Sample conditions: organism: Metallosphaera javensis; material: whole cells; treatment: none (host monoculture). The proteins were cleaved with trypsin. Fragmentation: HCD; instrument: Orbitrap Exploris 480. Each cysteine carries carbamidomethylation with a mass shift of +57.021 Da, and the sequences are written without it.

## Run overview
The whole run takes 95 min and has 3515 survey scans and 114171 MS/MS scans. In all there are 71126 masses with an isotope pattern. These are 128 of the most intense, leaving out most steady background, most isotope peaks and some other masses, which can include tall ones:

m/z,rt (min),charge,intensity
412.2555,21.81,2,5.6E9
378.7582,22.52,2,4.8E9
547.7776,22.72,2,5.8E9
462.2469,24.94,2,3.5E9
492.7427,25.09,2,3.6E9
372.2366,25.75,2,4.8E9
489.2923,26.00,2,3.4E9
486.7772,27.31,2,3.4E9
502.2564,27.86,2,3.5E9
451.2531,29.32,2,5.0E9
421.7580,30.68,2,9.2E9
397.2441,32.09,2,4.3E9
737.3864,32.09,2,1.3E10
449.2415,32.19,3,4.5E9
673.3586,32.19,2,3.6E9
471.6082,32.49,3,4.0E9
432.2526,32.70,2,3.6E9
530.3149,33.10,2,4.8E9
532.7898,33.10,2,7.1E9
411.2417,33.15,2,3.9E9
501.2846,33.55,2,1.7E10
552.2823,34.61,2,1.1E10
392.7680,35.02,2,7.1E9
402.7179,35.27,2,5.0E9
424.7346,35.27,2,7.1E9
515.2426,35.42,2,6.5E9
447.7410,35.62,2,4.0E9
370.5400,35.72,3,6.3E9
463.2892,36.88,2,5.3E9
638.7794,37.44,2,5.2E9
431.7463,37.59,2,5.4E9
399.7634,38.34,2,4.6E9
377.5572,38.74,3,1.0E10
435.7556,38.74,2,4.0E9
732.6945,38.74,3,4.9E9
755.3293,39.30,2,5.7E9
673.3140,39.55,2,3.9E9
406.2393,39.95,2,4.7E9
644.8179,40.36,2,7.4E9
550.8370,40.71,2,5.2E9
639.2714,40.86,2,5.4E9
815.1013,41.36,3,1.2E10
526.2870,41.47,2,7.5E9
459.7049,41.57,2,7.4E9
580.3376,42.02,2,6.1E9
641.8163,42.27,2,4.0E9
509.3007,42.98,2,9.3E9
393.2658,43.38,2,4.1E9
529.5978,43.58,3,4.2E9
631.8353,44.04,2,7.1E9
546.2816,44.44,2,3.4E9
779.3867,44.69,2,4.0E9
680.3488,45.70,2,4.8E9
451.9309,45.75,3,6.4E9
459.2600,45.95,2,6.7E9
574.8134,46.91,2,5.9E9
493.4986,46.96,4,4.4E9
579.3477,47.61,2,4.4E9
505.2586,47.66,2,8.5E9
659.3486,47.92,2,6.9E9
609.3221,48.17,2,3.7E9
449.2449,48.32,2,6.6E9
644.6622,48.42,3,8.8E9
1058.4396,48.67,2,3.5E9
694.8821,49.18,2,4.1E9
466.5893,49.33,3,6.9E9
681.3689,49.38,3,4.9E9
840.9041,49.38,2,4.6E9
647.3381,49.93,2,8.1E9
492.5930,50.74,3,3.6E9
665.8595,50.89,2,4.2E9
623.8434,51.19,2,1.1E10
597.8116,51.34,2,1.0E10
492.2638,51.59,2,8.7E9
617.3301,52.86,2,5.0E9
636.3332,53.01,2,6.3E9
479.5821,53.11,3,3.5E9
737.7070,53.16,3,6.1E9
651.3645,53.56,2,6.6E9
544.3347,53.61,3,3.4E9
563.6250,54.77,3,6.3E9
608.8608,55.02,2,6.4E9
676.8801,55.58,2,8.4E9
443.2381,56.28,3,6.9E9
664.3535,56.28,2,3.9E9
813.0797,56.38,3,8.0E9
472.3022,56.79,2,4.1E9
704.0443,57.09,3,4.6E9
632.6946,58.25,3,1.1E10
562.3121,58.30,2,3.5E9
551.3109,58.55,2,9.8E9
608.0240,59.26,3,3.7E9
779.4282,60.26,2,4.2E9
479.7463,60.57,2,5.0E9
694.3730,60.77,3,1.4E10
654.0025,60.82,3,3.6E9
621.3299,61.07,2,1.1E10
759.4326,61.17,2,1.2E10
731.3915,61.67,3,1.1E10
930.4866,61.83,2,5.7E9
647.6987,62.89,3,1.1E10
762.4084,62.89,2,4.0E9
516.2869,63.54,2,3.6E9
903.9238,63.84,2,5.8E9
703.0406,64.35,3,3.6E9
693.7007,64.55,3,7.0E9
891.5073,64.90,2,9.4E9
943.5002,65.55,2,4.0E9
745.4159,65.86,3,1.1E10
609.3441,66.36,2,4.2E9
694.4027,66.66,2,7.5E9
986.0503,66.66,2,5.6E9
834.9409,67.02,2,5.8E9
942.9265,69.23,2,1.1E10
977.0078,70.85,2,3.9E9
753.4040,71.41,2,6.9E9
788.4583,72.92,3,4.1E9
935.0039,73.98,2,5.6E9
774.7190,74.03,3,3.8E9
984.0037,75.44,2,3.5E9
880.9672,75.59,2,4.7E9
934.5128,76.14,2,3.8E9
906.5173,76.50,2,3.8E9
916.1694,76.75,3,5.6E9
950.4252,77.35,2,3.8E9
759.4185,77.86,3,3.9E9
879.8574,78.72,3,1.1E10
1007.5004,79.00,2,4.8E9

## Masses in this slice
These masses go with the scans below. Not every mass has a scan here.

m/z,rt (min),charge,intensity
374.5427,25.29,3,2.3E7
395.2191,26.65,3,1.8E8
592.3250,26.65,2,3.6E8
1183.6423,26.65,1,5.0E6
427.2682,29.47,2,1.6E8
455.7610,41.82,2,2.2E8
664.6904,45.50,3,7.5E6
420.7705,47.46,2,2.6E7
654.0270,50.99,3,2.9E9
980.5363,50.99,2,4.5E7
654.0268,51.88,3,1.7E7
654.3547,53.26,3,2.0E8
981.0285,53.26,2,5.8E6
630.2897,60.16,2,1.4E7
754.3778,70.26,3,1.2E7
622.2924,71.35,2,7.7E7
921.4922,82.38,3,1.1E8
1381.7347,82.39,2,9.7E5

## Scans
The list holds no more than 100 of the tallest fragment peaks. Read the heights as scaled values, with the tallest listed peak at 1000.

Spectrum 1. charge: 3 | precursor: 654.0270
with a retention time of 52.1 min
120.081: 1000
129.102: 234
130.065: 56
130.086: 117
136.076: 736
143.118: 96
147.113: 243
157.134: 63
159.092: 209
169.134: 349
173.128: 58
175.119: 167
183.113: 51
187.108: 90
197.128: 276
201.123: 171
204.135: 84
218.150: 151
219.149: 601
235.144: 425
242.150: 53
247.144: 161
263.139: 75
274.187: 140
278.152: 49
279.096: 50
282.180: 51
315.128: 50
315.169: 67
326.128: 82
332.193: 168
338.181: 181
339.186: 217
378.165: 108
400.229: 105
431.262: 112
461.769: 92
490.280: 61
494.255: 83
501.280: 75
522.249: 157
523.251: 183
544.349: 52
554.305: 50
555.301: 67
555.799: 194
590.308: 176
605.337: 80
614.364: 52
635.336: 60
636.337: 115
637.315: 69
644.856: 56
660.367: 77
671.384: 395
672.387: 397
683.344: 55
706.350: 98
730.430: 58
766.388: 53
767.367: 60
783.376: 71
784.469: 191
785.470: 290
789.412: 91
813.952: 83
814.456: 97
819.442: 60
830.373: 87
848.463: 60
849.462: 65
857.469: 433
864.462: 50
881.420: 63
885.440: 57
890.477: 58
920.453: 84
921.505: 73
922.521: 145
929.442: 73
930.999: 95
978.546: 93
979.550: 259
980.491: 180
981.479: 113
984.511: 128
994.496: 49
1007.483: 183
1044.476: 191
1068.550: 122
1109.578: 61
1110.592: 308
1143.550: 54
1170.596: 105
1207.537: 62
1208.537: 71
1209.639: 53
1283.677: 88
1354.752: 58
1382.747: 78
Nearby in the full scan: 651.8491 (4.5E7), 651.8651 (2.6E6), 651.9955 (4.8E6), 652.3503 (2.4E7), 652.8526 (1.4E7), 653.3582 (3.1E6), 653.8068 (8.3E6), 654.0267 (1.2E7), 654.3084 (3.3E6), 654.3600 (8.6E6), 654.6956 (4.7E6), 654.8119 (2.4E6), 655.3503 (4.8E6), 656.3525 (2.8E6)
Leading candidate: VFSGTIRPGSEVWLVNAK (very high, 99%)
Fragment matches: y(1) (147.113); y(2) (218.150); y(3) (332.193); y(4) (431.262); y(5) (544.349); y(6) (730.430); y(15)^2 (813.952); y(16)^2 (857.469); y(17)^2 (930.999); b(2) (247.144); b(6) (605.337); y(1)-H2O (129.102); y(1)-NH3 (130.086); y(2)-NH3 (201.123); y(3)-NH3 (315.169); y(16)-H2O^2 (848.463); a(2) (219.149); imm(F) (120.081); imm(W) (159.092); y(15)^2 isotope (814.456)
Another precursor seems to contribute: VYDVM(ox)EYLMK/2 at m/z 653.81, with b(2) (263.139); y(2) (278.152); b(3) (378.165); y(4) (554.305); y(5) (683.344); y(7) (929.442); y(8) (1044.476); y(9) (1207.537)

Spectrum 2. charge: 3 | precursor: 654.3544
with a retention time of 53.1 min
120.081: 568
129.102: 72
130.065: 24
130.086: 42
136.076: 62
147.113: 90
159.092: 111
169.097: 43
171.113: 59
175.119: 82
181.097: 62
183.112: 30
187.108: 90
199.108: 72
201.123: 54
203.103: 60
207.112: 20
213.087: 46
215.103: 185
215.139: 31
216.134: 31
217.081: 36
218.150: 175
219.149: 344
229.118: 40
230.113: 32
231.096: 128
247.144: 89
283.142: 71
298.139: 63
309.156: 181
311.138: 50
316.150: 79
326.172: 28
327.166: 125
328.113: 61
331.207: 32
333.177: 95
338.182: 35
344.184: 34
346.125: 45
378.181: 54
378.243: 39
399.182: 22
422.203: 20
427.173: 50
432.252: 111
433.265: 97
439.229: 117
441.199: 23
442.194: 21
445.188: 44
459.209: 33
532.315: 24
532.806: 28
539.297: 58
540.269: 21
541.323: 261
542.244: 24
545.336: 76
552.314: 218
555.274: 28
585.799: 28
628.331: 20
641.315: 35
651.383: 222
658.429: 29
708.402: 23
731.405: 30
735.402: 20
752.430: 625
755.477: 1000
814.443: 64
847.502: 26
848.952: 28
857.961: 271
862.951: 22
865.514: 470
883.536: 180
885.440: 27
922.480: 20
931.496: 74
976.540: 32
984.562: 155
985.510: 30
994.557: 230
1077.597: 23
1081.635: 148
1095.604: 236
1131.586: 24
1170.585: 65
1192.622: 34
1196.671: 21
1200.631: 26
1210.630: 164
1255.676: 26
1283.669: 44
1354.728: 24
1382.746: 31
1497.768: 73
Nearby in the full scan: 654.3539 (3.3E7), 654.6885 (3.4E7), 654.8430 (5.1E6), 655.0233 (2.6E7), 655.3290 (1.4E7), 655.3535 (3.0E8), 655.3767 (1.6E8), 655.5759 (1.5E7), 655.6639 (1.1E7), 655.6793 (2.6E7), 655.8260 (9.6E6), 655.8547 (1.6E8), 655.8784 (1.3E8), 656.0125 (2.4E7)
Relative to scan 1, this peptide measures about 0.98 Da heavier. The peaks in common include that scan's b(2), y(1) and y(2). Moved by the same mass, divided by the ion's charge: that scan's y(3) to 333.177, y(4) to 432.252, y(5) to 545.336, y(6) to 731.405, y(15)^2 to 814.443.
Leading candidate: VFSGTIRPGSEVWLVN(deam)AK (very high, 99%)
Fragment matches: y(1) (147.113); y(2) (218.150); y(3) (333.177); y(4) (432.252); y(5) (545.336); y(6) (731.405); y(11) (1200.631); y(13)^2 (735.402); y(15)^2 (814.443); y(16)^2 (857.961); y(17)^2 (931.496); b(2) (247.144); b(11) (1131.586); y(1)-H2O (129.102); y(1)-NH3 (130.086); y(2)-NH3 (201.123); y(3)-NH3 (316.150); y(16)-H2O^2 (848.952); y(17)-H2O^2 (922.480); b(10)-NH3 (985.510); a(2) (219.149); imm(F) (120.081); imm(W) (159.092)

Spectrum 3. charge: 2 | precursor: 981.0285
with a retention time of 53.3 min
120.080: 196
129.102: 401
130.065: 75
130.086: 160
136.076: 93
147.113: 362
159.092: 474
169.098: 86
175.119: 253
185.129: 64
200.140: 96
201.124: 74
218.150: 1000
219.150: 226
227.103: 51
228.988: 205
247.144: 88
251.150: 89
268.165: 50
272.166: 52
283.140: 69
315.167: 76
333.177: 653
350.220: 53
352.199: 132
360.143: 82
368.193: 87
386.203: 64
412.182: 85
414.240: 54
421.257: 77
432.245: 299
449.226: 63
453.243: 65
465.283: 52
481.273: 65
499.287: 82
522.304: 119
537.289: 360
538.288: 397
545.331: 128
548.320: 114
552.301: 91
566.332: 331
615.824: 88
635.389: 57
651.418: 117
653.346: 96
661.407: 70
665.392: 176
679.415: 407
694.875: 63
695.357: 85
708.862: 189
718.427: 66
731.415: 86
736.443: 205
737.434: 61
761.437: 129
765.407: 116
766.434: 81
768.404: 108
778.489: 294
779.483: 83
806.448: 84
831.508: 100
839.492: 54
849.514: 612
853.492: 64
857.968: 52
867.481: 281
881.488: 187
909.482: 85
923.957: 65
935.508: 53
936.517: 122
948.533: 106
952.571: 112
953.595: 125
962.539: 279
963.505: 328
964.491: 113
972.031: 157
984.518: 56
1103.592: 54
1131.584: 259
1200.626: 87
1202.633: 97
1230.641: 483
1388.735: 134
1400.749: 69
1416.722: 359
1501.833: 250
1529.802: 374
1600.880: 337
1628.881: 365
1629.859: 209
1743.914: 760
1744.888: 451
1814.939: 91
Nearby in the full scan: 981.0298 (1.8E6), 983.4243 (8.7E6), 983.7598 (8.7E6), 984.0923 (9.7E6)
The same neutral mass as scan 2, in a different charge state and at about the same time. The peaks in common include scan 2's y(1), y(2), y(3), y(4), y(5), y(6), y(11) and y(16)^2.
Leading candidate: VFSGTIRPGSEVWLVN(deam)AK (very high, 99%)
Fragment matches: y(1) (147.113); y(2) (218.150); y(3) (333.177); y(4) (432.245); y(5) (545.331); y(6) (731.415); y(10) (1103.592); y(11) (1200.626); y(16)^2 (857.968); b(2) (247.144); b(7) (761.437); b(11) (1131.584); b(12) (1230.641); b(12)^2 (615.824); b(13) (1416.722); b(13)^2 (708.862); b(14) (1529.802); b(14)^2 (765.407); b(15) (1628.881); b(16) (1743.914); b(17) (1814.939); y(1)-H2O (129.102); y(1)-NH3 (130.086); y(2)-H2O (200.140); y(2)-NH3 (201.124); y(3)-H2O (315.167); b(10)-H2O (984.518); a(2) (219.150); a(13) (1388.735); a(15) (1600.880); prec-H2O^2 (972.031); imm(F) (120.080); imm(W) (159.092)

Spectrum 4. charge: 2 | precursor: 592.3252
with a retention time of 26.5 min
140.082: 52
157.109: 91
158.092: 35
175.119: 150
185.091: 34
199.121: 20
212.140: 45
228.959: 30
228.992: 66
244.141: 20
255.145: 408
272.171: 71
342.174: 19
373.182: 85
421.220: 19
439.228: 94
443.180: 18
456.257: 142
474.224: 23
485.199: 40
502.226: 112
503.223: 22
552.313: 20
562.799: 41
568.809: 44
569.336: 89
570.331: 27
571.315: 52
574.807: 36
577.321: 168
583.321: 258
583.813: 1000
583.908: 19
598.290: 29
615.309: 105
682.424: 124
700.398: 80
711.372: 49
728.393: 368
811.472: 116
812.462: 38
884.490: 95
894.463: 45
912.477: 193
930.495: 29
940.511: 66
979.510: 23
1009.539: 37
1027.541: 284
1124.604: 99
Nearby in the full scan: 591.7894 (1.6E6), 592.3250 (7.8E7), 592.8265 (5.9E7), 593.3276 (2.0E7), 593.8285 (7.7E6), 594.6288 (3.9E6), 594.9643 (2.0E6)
Leading candidate: RSEELLPSPR (very high, 99%)
Fragment matches: y(1) (175.119); y(2) (272.171); y(4) (456.257); y(5) (569.336); y(6) (682.424); y(7) (811.472); y(8) (940.511); y(9) (1027.541); b(2) (244.141); b(3) (373.182); b(4) (502.226); b(5) (615.309); b(6) (728.393); b(8) (912.477); b(9) (1009.539); y(1)-H2O (157.109); y(1)-NH3 (158.092); y(2)-NH3 (255.145); y(3)-NH3 (342.174); y(4)-NH3 (439.228); y(5)-NH3 (552.313); b(4)-NH3 (485.199); b(6)-NH3 (711.372); b(8)-H2O (894.463); a(6) (700.398); prec-H2O^2 (583.321); prec-NH3^2 (583.813); PS internal (185.091)

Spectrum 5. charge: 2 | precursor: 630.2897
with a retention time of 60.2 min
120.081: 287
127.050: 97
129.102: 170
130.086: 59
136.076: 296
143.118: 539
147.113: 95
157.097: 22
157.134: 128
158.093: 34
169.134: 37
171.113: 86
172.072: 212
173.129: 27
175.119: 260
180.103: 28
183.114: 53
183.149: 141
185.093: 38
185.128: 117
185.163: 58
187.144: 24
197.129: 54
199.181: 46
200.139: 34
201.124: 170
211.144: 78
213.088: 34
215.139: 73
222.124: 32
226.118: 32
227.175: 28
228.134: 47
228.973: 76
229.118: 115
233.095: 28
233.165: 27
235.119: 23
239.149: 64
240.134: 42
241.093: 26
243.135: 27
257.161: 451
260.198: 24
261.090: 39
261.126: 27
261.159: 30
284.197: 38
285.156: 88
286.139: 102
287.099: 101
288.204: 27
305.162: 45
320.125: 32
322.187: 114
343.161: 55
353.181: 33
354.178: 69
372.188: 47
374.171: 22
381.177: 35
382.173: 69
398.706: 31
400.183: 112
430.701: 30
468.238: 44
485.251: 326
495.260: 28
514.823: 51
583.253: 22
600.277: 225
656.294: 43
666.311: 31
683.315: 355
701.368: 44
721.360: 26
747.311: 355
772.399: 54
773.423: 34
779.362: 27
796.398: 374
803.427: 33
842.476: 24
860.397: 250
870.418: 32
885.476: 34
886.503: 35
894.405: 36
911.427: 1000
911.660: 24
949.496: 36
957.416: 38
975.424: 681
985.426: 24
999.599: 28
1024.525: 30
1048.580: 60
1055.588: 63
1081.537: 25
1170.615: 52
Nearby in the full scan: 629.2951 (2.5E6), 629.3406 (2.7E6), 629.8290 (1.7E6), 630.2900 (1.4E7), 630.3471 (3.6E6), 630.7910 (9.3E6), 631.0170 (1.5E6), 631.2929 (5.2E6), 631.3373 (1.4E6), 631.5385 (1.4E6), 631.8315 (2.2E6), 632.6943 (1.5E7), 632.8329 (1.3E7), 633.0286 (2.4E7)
Leading candidate: GGGIDIM(ox)DYFR (very high, 99%)
Fragment matches: y(1) (175.119); y(2) (322.187); y(3) (485.251); y(4) (600.277); y(5) (747.311); y(6) (860.397); y(6)^2 (430.701); y(7) (975.424); b(3) (172.072); b(4) (285.156); b(5) (400.183); y(1)-NH3 (158.093); y(2)-NH3 (305.162); y(4)-NH3 (583.253); y(5)-CH4SO (683.315); y(6)-CH4SO (796.398); y(6)-CH4SO^2 (398.706); y(7)-CH4SO (911.427); y(7)-H2O (957.416); y(9)-CH4SO (1081.537); b(5)-H2O (382.173); b(6)-H2O (495.260); a(4) (257.161); a(5) (372.188); GGI internal (228.134); GID internal (286.139); GGID internal (343.161); imm(F) (120.081); imm(Y) (136.076)

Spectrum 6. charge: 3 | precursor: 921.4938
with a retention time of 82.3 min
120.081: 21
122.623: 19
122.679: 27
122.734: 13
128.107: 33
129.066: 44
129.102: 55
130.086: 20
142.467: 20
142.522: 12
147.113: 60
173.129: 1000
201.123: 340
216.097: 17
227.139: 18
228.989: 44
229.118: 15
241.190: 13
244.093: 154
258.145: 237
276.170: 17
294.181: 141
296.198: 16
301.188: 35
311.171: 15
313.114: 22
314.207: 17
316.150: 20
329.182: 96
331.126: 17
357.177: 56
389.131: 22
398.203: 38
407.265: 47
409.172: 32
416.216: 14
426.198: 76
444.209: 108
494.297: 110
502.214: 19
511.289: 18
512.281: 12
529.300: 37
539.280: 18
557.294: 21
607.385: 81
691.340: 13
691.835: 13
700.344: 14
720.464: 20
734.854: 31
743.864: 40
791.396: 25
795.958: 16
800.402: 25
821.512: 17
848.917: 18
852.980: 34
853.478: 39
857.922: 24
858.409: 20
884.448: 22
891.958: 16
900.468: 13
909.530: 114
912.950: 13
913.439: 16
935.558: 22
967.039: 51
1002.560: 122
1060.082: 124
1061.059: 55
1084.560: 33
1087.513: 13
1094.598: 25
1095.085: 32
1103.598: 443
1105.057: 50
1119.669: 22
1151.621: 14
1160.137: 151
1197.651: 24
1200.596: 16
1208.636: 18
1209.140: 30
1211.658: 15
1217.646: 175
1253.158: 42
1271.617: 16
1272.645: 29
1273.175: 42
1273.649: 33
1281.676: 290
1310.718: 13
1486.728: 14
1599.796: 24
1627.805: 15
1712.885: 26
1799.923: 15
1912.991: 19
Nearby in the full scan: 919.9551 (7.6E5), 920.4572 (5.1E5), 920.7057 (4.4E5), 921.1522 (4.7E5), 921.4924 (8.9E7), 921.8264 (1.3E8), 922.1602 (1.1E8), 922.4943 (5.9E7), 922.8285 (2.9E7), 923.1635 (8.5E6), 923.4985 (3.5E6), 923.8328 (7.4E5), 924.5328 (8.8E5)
Leading candidate: SIGADISDADINSIRDLANTILSLFK (very high, 99%)
Fragment matches: y(1) (147.113); y(2) (294.181); y(3) (407.265); y(4) (494.297); y(5) (607.385); y(6) (720.464); y(7) (821.512); y(8) (935.558); y(10) (1119.669); y(14)^2 (795.958); y(15)^2 (852.980); y(16)^2 (909.530); y(17)^2 (967.039); y(18)^2 (1002.560); y(19)^2 (1060.082); y(20)^2 (1103.598); y(21)^2 (1160.137); y(22)^2 (1217.646); y(23)^2 (1253.158); y(24)^2 (1281.676); b(2) (201.123); b(3) (258.145); b(4) (329.182); b(5) (444.209); b(6) (557.294); y(1)-H2O (129.102); y(1)-NH3 (130.086); y(2)-H2O (276.170); y(20)-NH3^2 (1095.085); y(21)-NH3^2 (1151.621); y(22)-H2O^2 (1208.636); y(22)-NH3^2 (1209.140); y(24)-NH3^2 (1273.175); b(4)-H2O (311.171); b(5)-H2O (426.198); b(6)-H2O (539.280); a(2) (173.129); a(4) (301.188); a(5) (416.216); a(6) (529.300); GA internal (129.066); NT internal (216.097); DI internal (229.118); GAD internal (244.093); ILS-H2O internal (296.198); ILS internal (314.207); DIS internal (316.150); IGAD internal (357.177); SDAD internal (389.131); imm(F) (120.081); y(15)^2 isotope (853.478)

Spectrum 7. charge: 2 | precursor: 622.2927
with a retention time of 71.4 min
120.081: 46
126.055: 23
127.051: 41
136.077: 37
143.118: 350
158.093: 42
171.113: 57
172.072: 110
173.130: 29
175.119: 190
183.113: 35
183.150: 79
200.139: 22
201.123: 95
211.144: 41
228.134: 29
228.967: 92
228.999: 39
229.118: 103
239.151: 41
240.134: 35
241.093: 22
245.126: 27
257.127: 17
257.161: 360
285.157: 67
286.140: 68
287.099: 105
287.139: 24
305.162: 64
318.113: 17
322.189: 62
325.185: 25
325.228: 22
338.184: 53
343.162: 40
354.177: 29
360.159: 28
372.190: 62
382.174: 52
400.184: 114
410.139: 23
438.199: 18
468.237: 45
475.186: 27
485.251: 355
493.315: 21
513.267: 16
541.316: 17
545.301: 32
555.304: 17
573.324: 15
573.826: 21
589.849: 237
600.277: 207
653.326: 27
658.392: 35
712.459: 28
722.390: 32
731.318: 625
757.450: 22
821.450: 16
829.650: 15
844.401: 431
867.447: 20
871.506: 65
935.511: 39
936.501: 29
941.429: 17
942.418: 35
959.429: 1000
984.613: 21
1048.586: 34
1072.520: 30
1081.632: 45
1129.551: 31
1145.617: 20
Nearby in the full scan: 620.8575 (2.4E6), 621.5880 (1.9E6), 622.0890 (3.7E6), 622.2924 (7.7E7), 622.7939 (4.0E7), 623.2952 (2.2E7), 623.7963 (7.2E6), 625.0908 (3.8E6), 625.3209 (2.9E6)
Against scan 5, this peptide measures about 15.99 Da lighter. Recurring here: scan 5's b(3), b(4), b(5), y(1), y(2), y(3) and y(4). Shifted by that mass: scan 5's y(5) to 731.318, y(6) to 844.401, y(7) to 959.429.
Leading candidate: GGGIDIMDYFR (very high, 99%)
Fragment matches: y(1) (175.119); y(2) (322.189); y(3) (485.251); y(4) (600.277); y(5) (731.318); y(6) (844.401); y(7) (959.429); y(8) (1072.520); y(9) (1129.551); b(3) (172.072); b(4) (285.157); b(5) (400.184); b(6) (513.267); y(1)-NH3 (158.093); y(2)-NH3 (305.162); y(7)-H2O (941.429); y(7)-NH3 (942.418); b(5)-H2O (382.174); a(4) (257.161); a(5) (372.190); GI-CO internal (143.118); GI internal (171.113); ID-CO internal (201.123); GGI internal (228.134); ID internal (229.118); GID internal (286.140); GGID internal (343.162); DIM internal (360.159); MDY internal (410.139); DIMD internal (475.186); imm(F) (120.081); imm(Y) (136.077)

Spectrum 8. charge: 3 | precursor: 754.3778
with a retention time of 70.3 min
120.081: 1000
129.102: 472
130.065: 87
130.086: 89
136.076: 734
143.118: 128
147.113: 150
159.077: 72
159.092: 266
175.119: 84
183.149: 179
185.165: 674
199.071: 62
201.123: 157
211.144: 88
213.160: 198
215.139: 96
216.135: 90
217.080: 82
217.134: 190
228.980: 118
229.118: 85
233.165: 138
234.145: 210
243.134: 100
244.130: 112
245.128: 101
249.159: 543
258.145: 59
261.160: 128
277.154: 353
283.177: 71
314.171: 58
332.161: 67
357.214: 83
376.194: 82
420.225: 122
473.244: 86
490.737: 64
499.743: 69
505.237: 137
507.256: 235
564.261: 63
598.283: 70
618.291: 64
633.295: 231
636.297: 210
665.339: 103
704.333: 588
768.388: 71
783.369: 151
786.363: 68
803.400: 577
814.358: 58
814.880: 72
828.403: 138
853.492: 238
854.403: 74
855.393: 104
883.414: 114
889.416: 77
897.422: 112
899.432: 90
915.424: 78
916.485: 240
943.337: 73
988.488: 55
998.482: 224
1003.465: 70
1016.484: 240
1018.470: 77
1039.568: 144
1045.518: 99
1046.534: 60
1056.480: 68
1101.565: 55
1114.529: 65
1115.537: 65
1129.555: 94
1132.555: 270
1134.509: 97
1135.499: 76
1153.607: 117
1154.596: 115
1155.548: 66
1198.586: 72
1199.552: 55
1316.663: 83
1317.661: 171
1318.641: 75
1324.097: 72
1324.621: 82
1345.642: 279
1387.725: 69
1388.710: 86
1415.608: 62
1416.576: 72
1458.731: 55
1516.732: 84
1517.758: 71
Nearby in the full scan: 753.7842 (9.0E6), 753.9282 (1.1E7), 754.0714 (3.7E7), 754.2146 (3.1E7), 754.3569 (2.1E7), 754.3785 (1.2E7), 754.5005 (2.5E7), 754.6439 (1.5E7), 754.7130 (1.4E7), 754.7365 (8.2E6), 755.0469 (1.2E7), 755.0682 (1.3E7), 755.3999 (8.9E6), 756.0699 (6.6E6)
Leading candidate: FRDVFYSTISEIVAQENSR (very high, 99%)
Fragment matches: y(1) (175.119); y(3) (376.194); y(4) (505.237); y(5) (633.295); y(6) (704.333); y(7) (803.400); y(8) (916.485); y(9) (1045.518); y(10) (1132.555); b(5) (665.339); b(6) (828.403); b(8) (1016.484); b(11) (1345.642); b(12) (1458.731); y(2)-NH3 (245.128); y(10)-NH3 (1115.537); b(7)-H2O (897.422); b(8)-H2O (998.482); b(8)-H2O^2 (499.743); b(10)-H2O (1198.586); a(8) (988.488); imm(F) (120.081); imm(Y) (136.076)

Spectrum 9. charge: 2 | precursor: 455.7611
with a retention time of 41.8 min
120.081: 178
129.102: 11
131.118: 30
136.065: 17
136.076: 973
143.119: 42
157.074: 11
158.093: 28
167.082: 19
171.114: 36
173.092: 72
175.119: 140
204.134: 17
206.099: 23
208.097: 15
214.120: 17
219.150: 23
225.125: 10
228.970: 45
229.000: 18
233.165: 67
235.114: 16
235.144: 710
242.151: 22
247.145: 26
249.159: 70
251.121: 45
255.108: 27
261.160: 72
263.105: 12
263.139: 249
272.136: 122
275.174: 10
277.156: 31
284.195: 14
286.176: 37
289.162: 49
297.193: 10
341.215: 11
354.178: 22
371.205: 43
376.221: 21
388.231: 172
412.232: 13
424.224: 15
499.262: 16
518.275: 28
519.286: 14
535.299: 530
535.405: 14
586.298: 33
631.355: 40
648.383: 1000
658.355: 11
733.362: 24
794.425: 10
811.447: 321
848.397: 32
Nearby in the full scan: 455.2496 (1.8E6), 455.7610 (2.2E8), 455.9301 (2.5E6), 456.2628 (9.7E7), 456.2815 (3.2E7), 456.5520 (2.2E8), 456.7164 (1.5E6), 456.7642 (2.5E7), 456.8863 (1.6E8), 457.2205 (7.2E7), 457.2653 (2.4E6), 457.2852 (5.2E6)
Leading candidate: VYLFVNR (very high, 99%)
Fragment matches: y(1) (175.119); y(2) (289.162); y(3) (388.231); y(4) (535.299); y(5) (648.383); y(6) (811.447); b(2) (263.139); b(3) (376.221); y(1)-NH3 (158.093); y(2)-NH3 (272.136); y(3)-NH3 (371.205); y(4)-NH3 (518.275); y(5)-NH3 (631.355); y(6)-NH3 (794.425); a(2) (235.144); VN internal (214.120); FV-CO internal (219.150); LF-CO internal (233.165); FV internal (247.145); YL-CO internal (249.159); LF internal (261.160); YL internal (277.156); YLF internal (424.224); imm(F) (120.081); imm(Y) (136.076)
Another precursor seems to contribute: LQMFDFSSHAGK/3 at m/z 456.55, with y(2) (204.134); b(2) (242.151); y(3) (275.174); y(4) (412.232); y(5) (499.262); y(6) (586.298); y(7) (733.362)

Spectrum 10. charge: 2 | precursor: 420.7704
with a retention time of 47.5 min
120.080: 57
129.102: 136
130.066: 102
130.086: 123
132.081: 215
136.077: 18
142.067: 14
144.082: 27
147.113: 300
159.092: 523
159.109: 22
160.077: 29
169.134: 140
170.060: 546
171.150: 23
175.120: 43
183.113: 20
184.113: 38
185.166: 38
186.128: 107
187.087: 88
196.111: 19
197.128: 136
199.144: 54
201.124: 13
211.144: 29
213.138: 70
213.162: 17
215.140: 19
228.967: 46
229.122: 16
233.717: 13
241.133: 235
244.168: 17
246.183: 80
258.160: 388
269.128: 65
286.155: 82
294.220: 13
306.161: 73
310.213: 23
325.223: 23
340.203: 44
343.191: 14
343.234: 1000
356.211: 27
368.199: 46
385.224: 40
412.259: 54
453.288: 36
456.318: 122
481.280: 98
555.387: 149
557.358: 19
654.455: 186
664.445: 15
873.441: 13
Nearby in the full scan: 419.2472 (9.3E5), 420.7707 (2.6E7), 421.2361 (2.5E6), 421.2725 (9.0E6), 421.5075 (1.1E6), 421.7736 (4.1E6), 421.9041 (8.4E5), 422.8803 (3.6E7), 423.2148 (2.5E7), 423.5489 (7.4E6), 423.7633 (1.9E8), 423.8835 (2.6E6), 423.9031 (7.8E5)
Leading candidate: WVVIPVK (very high, 99%)
Fragment matches: y(1) (147.113); y(2) (246.183); y(3) (343.234); y(4) (456.318); y(5) (555.387); y(6) (654.455); b(2) (286.155); b(3) (385.224); y(1)-H2O (129.102); y(1)-NH3 (130.086); y(3)-H2O (325.223); a(2) (258.160); prec-NH3^2 (412.259); PV-CO internal (169.134); VV-CO internal (171.150); VI-CO internal (185.166); PV internal (197.128); VV internal (199.144); IP internal (211.144); VI internal (213.162); VIP internal (310.213); imm(W) (159.092)

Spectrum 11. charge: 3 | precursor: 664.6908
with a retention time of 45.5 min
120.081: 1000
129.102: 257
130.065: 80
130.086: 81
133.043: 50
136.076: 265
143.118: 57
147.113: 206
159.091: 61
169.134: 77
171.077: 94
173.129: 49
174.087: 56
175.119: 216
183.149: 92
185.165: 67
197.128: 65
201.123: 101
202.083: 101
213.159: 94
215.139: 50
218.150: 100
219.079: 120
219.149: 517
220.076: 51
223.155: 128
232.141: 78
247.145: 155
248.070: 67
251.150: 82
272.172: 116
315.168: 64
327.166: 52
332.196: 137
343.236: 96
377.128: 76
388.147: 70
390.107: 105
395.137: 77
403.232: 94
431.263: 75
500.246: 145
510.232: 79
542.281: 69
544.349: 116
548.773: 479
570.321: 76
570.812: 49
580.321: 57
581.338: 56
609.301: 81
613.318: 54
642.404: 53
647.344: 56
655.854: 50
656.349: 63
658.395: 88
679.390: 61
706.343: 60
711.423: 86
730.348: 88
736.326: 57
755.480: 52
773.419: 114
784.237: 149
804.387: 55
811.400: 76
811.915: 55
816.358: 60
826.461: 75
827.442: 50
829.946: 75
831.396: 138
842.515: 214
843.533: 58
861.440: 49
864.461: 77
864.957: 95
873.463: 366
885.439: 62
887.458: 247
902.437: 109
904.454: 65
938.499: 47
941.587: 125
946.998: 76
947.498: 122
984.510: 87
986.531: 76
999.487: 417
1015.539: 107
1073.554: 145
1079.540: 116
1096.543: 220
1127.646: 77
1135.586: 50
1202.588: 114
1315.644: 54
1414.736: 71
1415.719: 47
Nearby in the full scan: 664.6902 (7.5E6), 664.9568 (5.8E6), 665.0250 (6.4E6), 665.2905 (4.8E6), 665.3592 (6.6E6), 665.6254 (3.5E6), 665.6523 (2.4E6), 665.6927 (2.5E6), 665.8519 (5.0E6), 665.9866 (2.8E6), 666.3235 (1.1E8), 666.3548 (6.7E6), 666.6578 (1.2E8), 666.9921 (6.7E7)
Leading candidate: unassigned

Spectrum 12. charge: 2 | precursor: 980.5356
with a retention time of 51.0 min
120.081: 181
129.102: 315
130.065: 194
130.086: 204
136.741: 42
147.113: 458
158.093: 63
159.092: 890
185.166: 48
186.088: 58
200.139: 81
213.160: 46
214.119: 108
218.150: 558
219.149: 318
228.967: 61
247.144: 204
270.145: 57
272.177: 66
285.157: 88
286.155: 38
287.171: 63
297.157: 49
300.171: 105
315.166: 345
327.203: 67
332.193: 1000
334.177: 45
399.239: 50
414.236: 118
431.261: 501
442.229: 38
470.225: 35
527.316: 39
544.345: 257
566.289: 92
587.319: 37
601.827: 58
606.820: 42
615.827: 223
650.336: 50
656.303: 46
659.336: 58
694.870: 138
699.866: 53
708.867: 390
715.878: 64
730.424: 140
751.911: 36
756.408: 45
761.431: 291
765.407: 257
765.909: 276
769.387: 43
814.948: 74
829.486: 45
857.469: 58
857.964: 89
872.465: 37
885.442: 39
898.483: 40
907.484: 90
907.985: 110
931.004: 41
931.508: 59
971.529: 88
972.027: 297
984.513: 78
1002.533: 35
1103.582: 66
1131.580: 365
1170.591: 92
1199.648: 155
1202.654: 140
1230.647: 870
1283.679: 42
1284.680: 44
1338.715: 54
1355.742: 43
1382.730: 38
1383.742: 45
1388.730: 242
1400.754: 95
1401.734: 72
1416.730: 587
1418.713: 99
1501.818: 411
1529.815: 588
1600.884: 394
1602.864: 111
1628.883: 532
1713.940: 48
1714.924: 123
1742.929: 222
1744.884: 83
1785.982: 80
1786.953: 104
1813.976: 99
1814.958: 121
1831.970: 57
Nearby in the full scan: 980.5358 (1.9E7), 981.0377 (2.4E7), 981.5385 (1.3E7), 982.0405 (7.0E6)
The same neutral mass as scan 1, in a different charge state. The peaks in common include scan 1's y(1), y(2), y(3), y(4), y(5), y(6), y(16)^2 and y(17)^2.
Leading candidate: VFSGTIRPGSEVWLVNAK (very high, 99%)
Fragment matches: y(1) (147.113); y(2) (218.150); y(3) (332.193); y(4) (431.261); y(5) (544.345); y(6) (730.424); y(7) (829.486); y(11) (1199.648); y(12) (1355.742); y(16) (1713.940); y(16)^2 (857.469); y(17)^2 (931.004); b(2) (247.144); b(3) (334.177); b(7) (761.431); b(10) (1002.533); b(11) (1131.580); b(11)^2 (566.289); b(12) (1230.647); b(12)^2 (615.827); b(13) (1416.730); b(13)^2 (708.867); b(14) (1529.815); b(14)^2 (765.407); b(15) (1628.883); b(15)^2 (814.948); b(16) (1742.929); b(17) (1813.976); b(17)^2 (907.484); y(1)-H2O (129.102); y(1)-NH3 (130.086); y(2)-H2O (200.139); y(3)-NH3 (315.166); y(4)-NH3 (414.236); y(5)-NH3 (527.316); y(12)-NH3 (1338.715); b(6)-H2O (587.319); b(9)-NH3 (898.483); b(12)-H2O^2 (606.820); b(13)-H2O^2 (699.866); b(14)-H2O^2 (756.408); a(2) (219.149); a(11) (1103.582); a(12) (1202.654); a(13) (1388.730); a(14) (1501.818); a(15) (1600.884); a(16) (1714.924); prec-H2O^2 (971.529); prec-NH3^2 (972.027); NA-CO internal (158.093); LV-CO internal (185.166); NA internal (186.088); LV internal (213.160); VN internal (214.119); WL-CO internal (272.177); VNA internal (285.157); VW internal (286.155); WL internal (300.171); LVN internal (327.203); VWL internal (399.239); PGSEV internal (470.225); PGSEVW internal (656.303); imm(F) (120.081); imm(W) (159.092); b(14)^2 isotope (765.909); y(16)^2 isotope (857.964); b(17)^2 isotope (907.985); y(17)^2 isotope (931.508)

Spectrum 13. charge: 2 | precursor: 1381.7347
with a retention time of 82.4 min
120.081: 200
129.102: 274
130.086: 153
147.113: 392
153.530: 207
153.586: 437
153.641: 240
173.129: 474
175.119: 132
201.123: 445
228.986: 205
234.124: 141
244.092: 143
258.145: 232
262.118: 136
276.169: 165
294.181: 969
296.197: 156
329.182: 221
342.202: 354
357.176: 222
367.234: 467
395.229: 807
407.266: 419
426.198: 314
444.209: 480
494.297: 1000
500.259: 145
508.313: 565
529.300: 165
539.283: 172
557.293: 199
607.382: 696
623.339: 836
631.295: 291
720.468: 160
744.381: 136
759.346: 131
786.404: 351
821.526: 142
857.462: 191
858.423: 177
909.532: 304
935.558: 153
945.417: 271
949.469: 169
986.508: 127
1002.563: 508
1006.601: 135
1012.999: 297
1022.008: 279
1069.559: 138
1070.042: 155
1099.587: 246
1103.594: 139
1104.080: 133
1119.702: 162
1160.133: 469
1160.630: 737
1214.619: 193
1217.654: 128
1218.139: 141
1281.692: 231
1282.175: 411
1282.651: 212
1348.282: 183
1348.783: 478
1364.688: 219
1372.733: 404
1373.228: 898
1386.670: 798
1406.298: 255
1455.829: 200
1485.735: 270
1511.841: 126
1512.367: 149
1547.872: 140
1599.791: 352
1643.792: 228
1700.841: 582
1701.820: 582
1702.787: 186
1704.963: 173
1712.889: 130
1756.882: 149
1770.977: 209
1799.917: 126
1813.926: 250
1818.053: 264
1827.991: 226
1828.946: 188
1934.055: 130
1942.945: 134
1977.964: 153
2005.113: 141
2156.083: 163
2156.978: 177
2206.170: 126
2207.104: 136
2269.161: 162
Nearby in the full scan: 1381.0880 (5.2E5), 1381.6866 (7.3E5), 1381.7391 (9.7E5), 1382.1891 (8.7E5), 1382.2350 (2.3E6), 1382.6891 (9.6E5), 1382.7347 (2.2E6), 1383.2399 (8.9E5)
Same neutral mass as scan 6, at another charge and at about the same time. Shared peaks include scan 6's y(6), y(8), y(16)^2, y(18)^2, y(20)^2, y(21)^2, y(22)^2 and y(24)^2.
Leading candidate: SIGADISDADINSIRDLANTILSLFK (very high, 99%)
Fragment matches: y(1) (147.113); y(2) (294.181); y(3) (407.266); y(4) (494.297); y(5) (607.382); y(6) (720.468); y(8) (935.558); y(9) (1006.601); y(15) (1704.963); y(16) (1818.053); y(16)^2 (909.532); y(18)^2 (1002.563); y(20) (2206.170); y(20)^2 (1103.594); y(21)^2 (1160.133); y(22)^2 (1217.654); y(24)^2 (1281.692); b(2) (201.123); b(3) (258.145); b(4) (329.182); b(5) (444.209); b(6) (557.293); b(8) (759.346); b(10) (945.417); b(16) (1643.792); b(17) (1756.882); b(20)^2 (1022.008); b(21) (2156.083); b(22) (2269.161); y(1)-H2O (129.102); y(1)-NH3 (130.086); y(2)-H2O (276.169); b(5)-H2O (426.198); b(6)-H2O (539.283); b(20)-H2O^2 (1012.999); b(21)-NH3^2 (1070.042); a(2) (173.129); a(6) (529.300); prec-H2O^2 (1372.733); prec-NH3^2 (1373.228); GAD internal (244.092); IGAD internal (357.176); imm(F) (120.081); y(21)^2 isotope (1160.630)

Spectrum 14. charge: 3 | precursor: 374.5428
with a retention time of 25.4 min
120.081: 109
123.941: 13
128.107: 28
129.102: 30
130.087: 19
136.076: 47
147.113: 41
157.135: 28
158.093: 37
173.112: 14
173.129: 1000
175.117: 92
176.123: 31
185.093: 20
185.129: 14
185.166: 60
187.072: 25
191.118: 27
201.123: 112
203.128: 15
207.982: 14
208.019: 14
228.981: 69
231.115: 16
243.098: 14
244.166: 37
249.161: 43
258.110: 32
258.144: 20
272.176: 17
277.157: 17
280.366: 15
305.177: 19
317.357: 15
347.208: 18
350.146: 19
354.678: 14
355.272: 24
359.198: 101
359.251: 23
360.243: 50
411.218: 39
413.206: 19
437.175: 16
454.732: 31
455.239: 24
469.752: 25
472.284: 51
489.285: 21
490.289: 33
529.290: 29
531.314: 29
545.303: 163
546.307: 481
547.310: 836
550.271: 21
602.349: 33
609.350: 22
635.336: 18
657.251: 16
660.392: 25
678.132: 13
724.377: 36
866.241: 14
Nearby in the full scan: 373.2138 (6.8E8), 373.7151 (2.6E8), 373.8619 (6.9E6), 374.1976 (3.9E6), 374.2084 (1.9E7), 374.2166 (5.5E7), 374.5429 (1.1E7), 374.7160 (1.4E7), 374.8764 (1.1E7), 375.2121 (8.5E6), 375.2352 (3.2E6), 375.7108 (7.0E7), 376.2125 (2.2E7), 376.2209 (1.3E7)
Leading candidate: VLSPDHIPSR at M+1 (high, 90%)
Fragment matches: y(1) (175.117); y(3) (359.198); y(4) (472.284); y(5) (609.350); y(5)^2 (305.177); y(6) (724.377); y(7)^2 (411.218); y(8)^2 (454.732); y(1)-NH3 (158.093); a(2) (185.166)

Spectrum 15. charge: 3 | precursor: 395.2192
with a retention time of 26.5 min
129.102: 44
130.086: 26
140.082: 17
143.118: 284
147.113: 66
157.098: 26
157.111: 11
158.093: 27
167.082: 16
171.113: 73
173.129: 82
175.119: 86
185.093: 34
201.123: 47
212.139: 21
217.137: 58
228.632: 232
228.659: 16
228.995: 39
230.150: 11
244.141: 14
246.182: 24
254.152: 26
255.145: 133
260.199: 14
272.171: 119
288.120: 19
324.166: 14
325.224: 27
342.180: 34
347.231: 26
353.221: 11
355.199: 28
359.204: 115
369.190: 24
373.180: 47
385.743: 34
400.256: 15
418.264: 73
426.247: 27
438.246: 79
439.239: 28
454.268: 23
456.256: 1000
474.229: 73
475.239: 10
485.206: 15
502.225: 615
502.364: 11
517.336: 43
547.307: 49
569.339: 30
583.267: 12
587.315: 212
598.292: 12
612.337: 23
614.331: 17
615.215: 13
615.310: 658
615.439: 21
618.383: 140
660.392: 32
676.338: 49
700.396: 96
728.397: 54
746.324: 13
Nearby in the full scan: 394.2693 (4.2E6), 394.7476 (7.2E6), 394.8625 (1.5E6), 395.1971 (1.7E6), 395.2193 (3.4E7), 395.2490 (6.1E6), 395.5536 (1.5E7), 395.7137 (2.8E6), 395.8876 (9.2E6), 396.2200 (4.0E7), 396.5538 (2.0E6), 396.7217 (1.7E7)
Same neutral mass as scan 4, at another charge and at about the same time. Recurring here: that scan's b(3), b(4), b(5), b(6), y(1), y(2), y(4) and y(5).
Leading candidate: RSEELLPSPR (very high, 99%)
Fragment matches: y(1) (175.119); y(2) (272.171); y(3) (359.204); y(4) (456.256); y(4)^2 (228.632); y(5) (569.339); b(2) (244.141); b(3) (373.180); b(4) (502.225); b(5) (615.310); b(6) (728.397); y(1)-NH3 (158.093); y(2)-NH3 (255.145); y(3)-NH3 (342.180); y(4)-H2O (438.246); a(4) (474.229); a(5) (587.315); a(6) (700.396); PS-CO internal (157.098); PS-H2O internal (167.082); PS internal (185.093)

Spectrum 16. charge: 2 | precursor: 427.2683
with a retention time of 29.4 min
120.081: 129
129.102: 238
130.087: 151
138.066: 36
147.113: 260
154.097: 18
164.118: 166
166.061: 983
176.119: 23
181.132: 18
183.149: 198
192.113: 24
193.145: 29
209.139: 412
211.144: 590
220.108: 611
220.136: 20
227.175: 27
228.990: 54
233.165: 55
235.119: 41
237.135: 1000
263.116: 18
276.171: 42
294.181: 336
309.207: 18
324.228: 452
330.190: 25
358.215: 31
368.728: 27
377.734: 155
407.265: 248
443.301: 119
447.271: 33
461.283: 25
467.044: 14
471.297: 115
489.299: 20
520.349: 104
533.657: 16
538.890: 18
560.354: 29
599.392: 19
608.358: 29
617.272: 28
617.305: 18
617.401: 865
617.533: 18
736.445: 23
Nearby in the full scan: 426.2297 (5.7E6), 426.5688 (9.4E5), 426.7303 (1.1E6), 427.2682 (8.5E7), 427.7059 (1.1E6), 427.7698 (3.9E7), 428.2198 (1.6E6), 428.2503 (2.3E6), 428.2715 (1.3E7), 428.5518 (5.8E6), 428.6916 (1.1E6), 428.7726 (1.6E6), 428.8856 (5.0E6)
Leading candidate: VHPLLFK (very high, 99%)
Fragment matches: y(1) (147.113); y(2) (294.181); y(3) (407.265); y(4) (520.349); y(5) (617.401); y(5)^2 (309.207); y(6)^2 (377.734); b(2) (237.135); b(4) (447.271); b(5) (560.354); y(1)-H2O (129.102); y(1)-NH3 (130.087); y(2)-H2O (276.171); a(2) (209.139); PL-CO internal (183.149); PL internal (211.144); LL internal (227.175); HP internal (235.119); PLL internal (324.228); PLLF internal (471.297); imm(F) (120.081)

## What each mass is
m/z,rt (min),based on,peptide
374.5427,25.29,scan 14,VLSPDHIPSR at M+1
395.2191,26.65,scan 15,RSEELLPSPR
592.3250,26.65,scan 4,RSEELLPSPR
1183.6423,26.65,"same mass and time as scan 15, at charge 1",RSEELLPSPR
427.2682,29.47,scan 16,VHPLLFK
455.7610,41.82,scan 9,VYLFVNR
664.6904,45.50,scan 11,not assigned
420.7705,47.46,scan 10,WVVIPVK
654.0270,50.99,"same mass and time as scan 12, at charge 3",VFSGTIRPGSEVWLVNAK
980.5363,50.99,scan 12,VFSGTIRPGSEVWLVNAK
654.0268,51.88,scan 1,VFSGTIRPGSEVWLVNAK
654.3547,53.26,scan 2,VFSGTIRPGSEVWLVN(deam)AK
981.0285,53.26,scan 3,VFSGTIRPGSEVWLVN(deam)AK
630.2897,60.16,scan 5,GGGIDIM(ox)DYFR
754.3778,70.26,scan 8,FRDVFYSTISEIVAQENSR
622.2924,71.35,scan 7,GGGIDIMDYFR
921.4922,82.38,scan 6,SIGADISDADINSIRDLANTILSLFK
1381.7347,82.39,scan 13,SIGADISDADINSIRDLANTILSLFK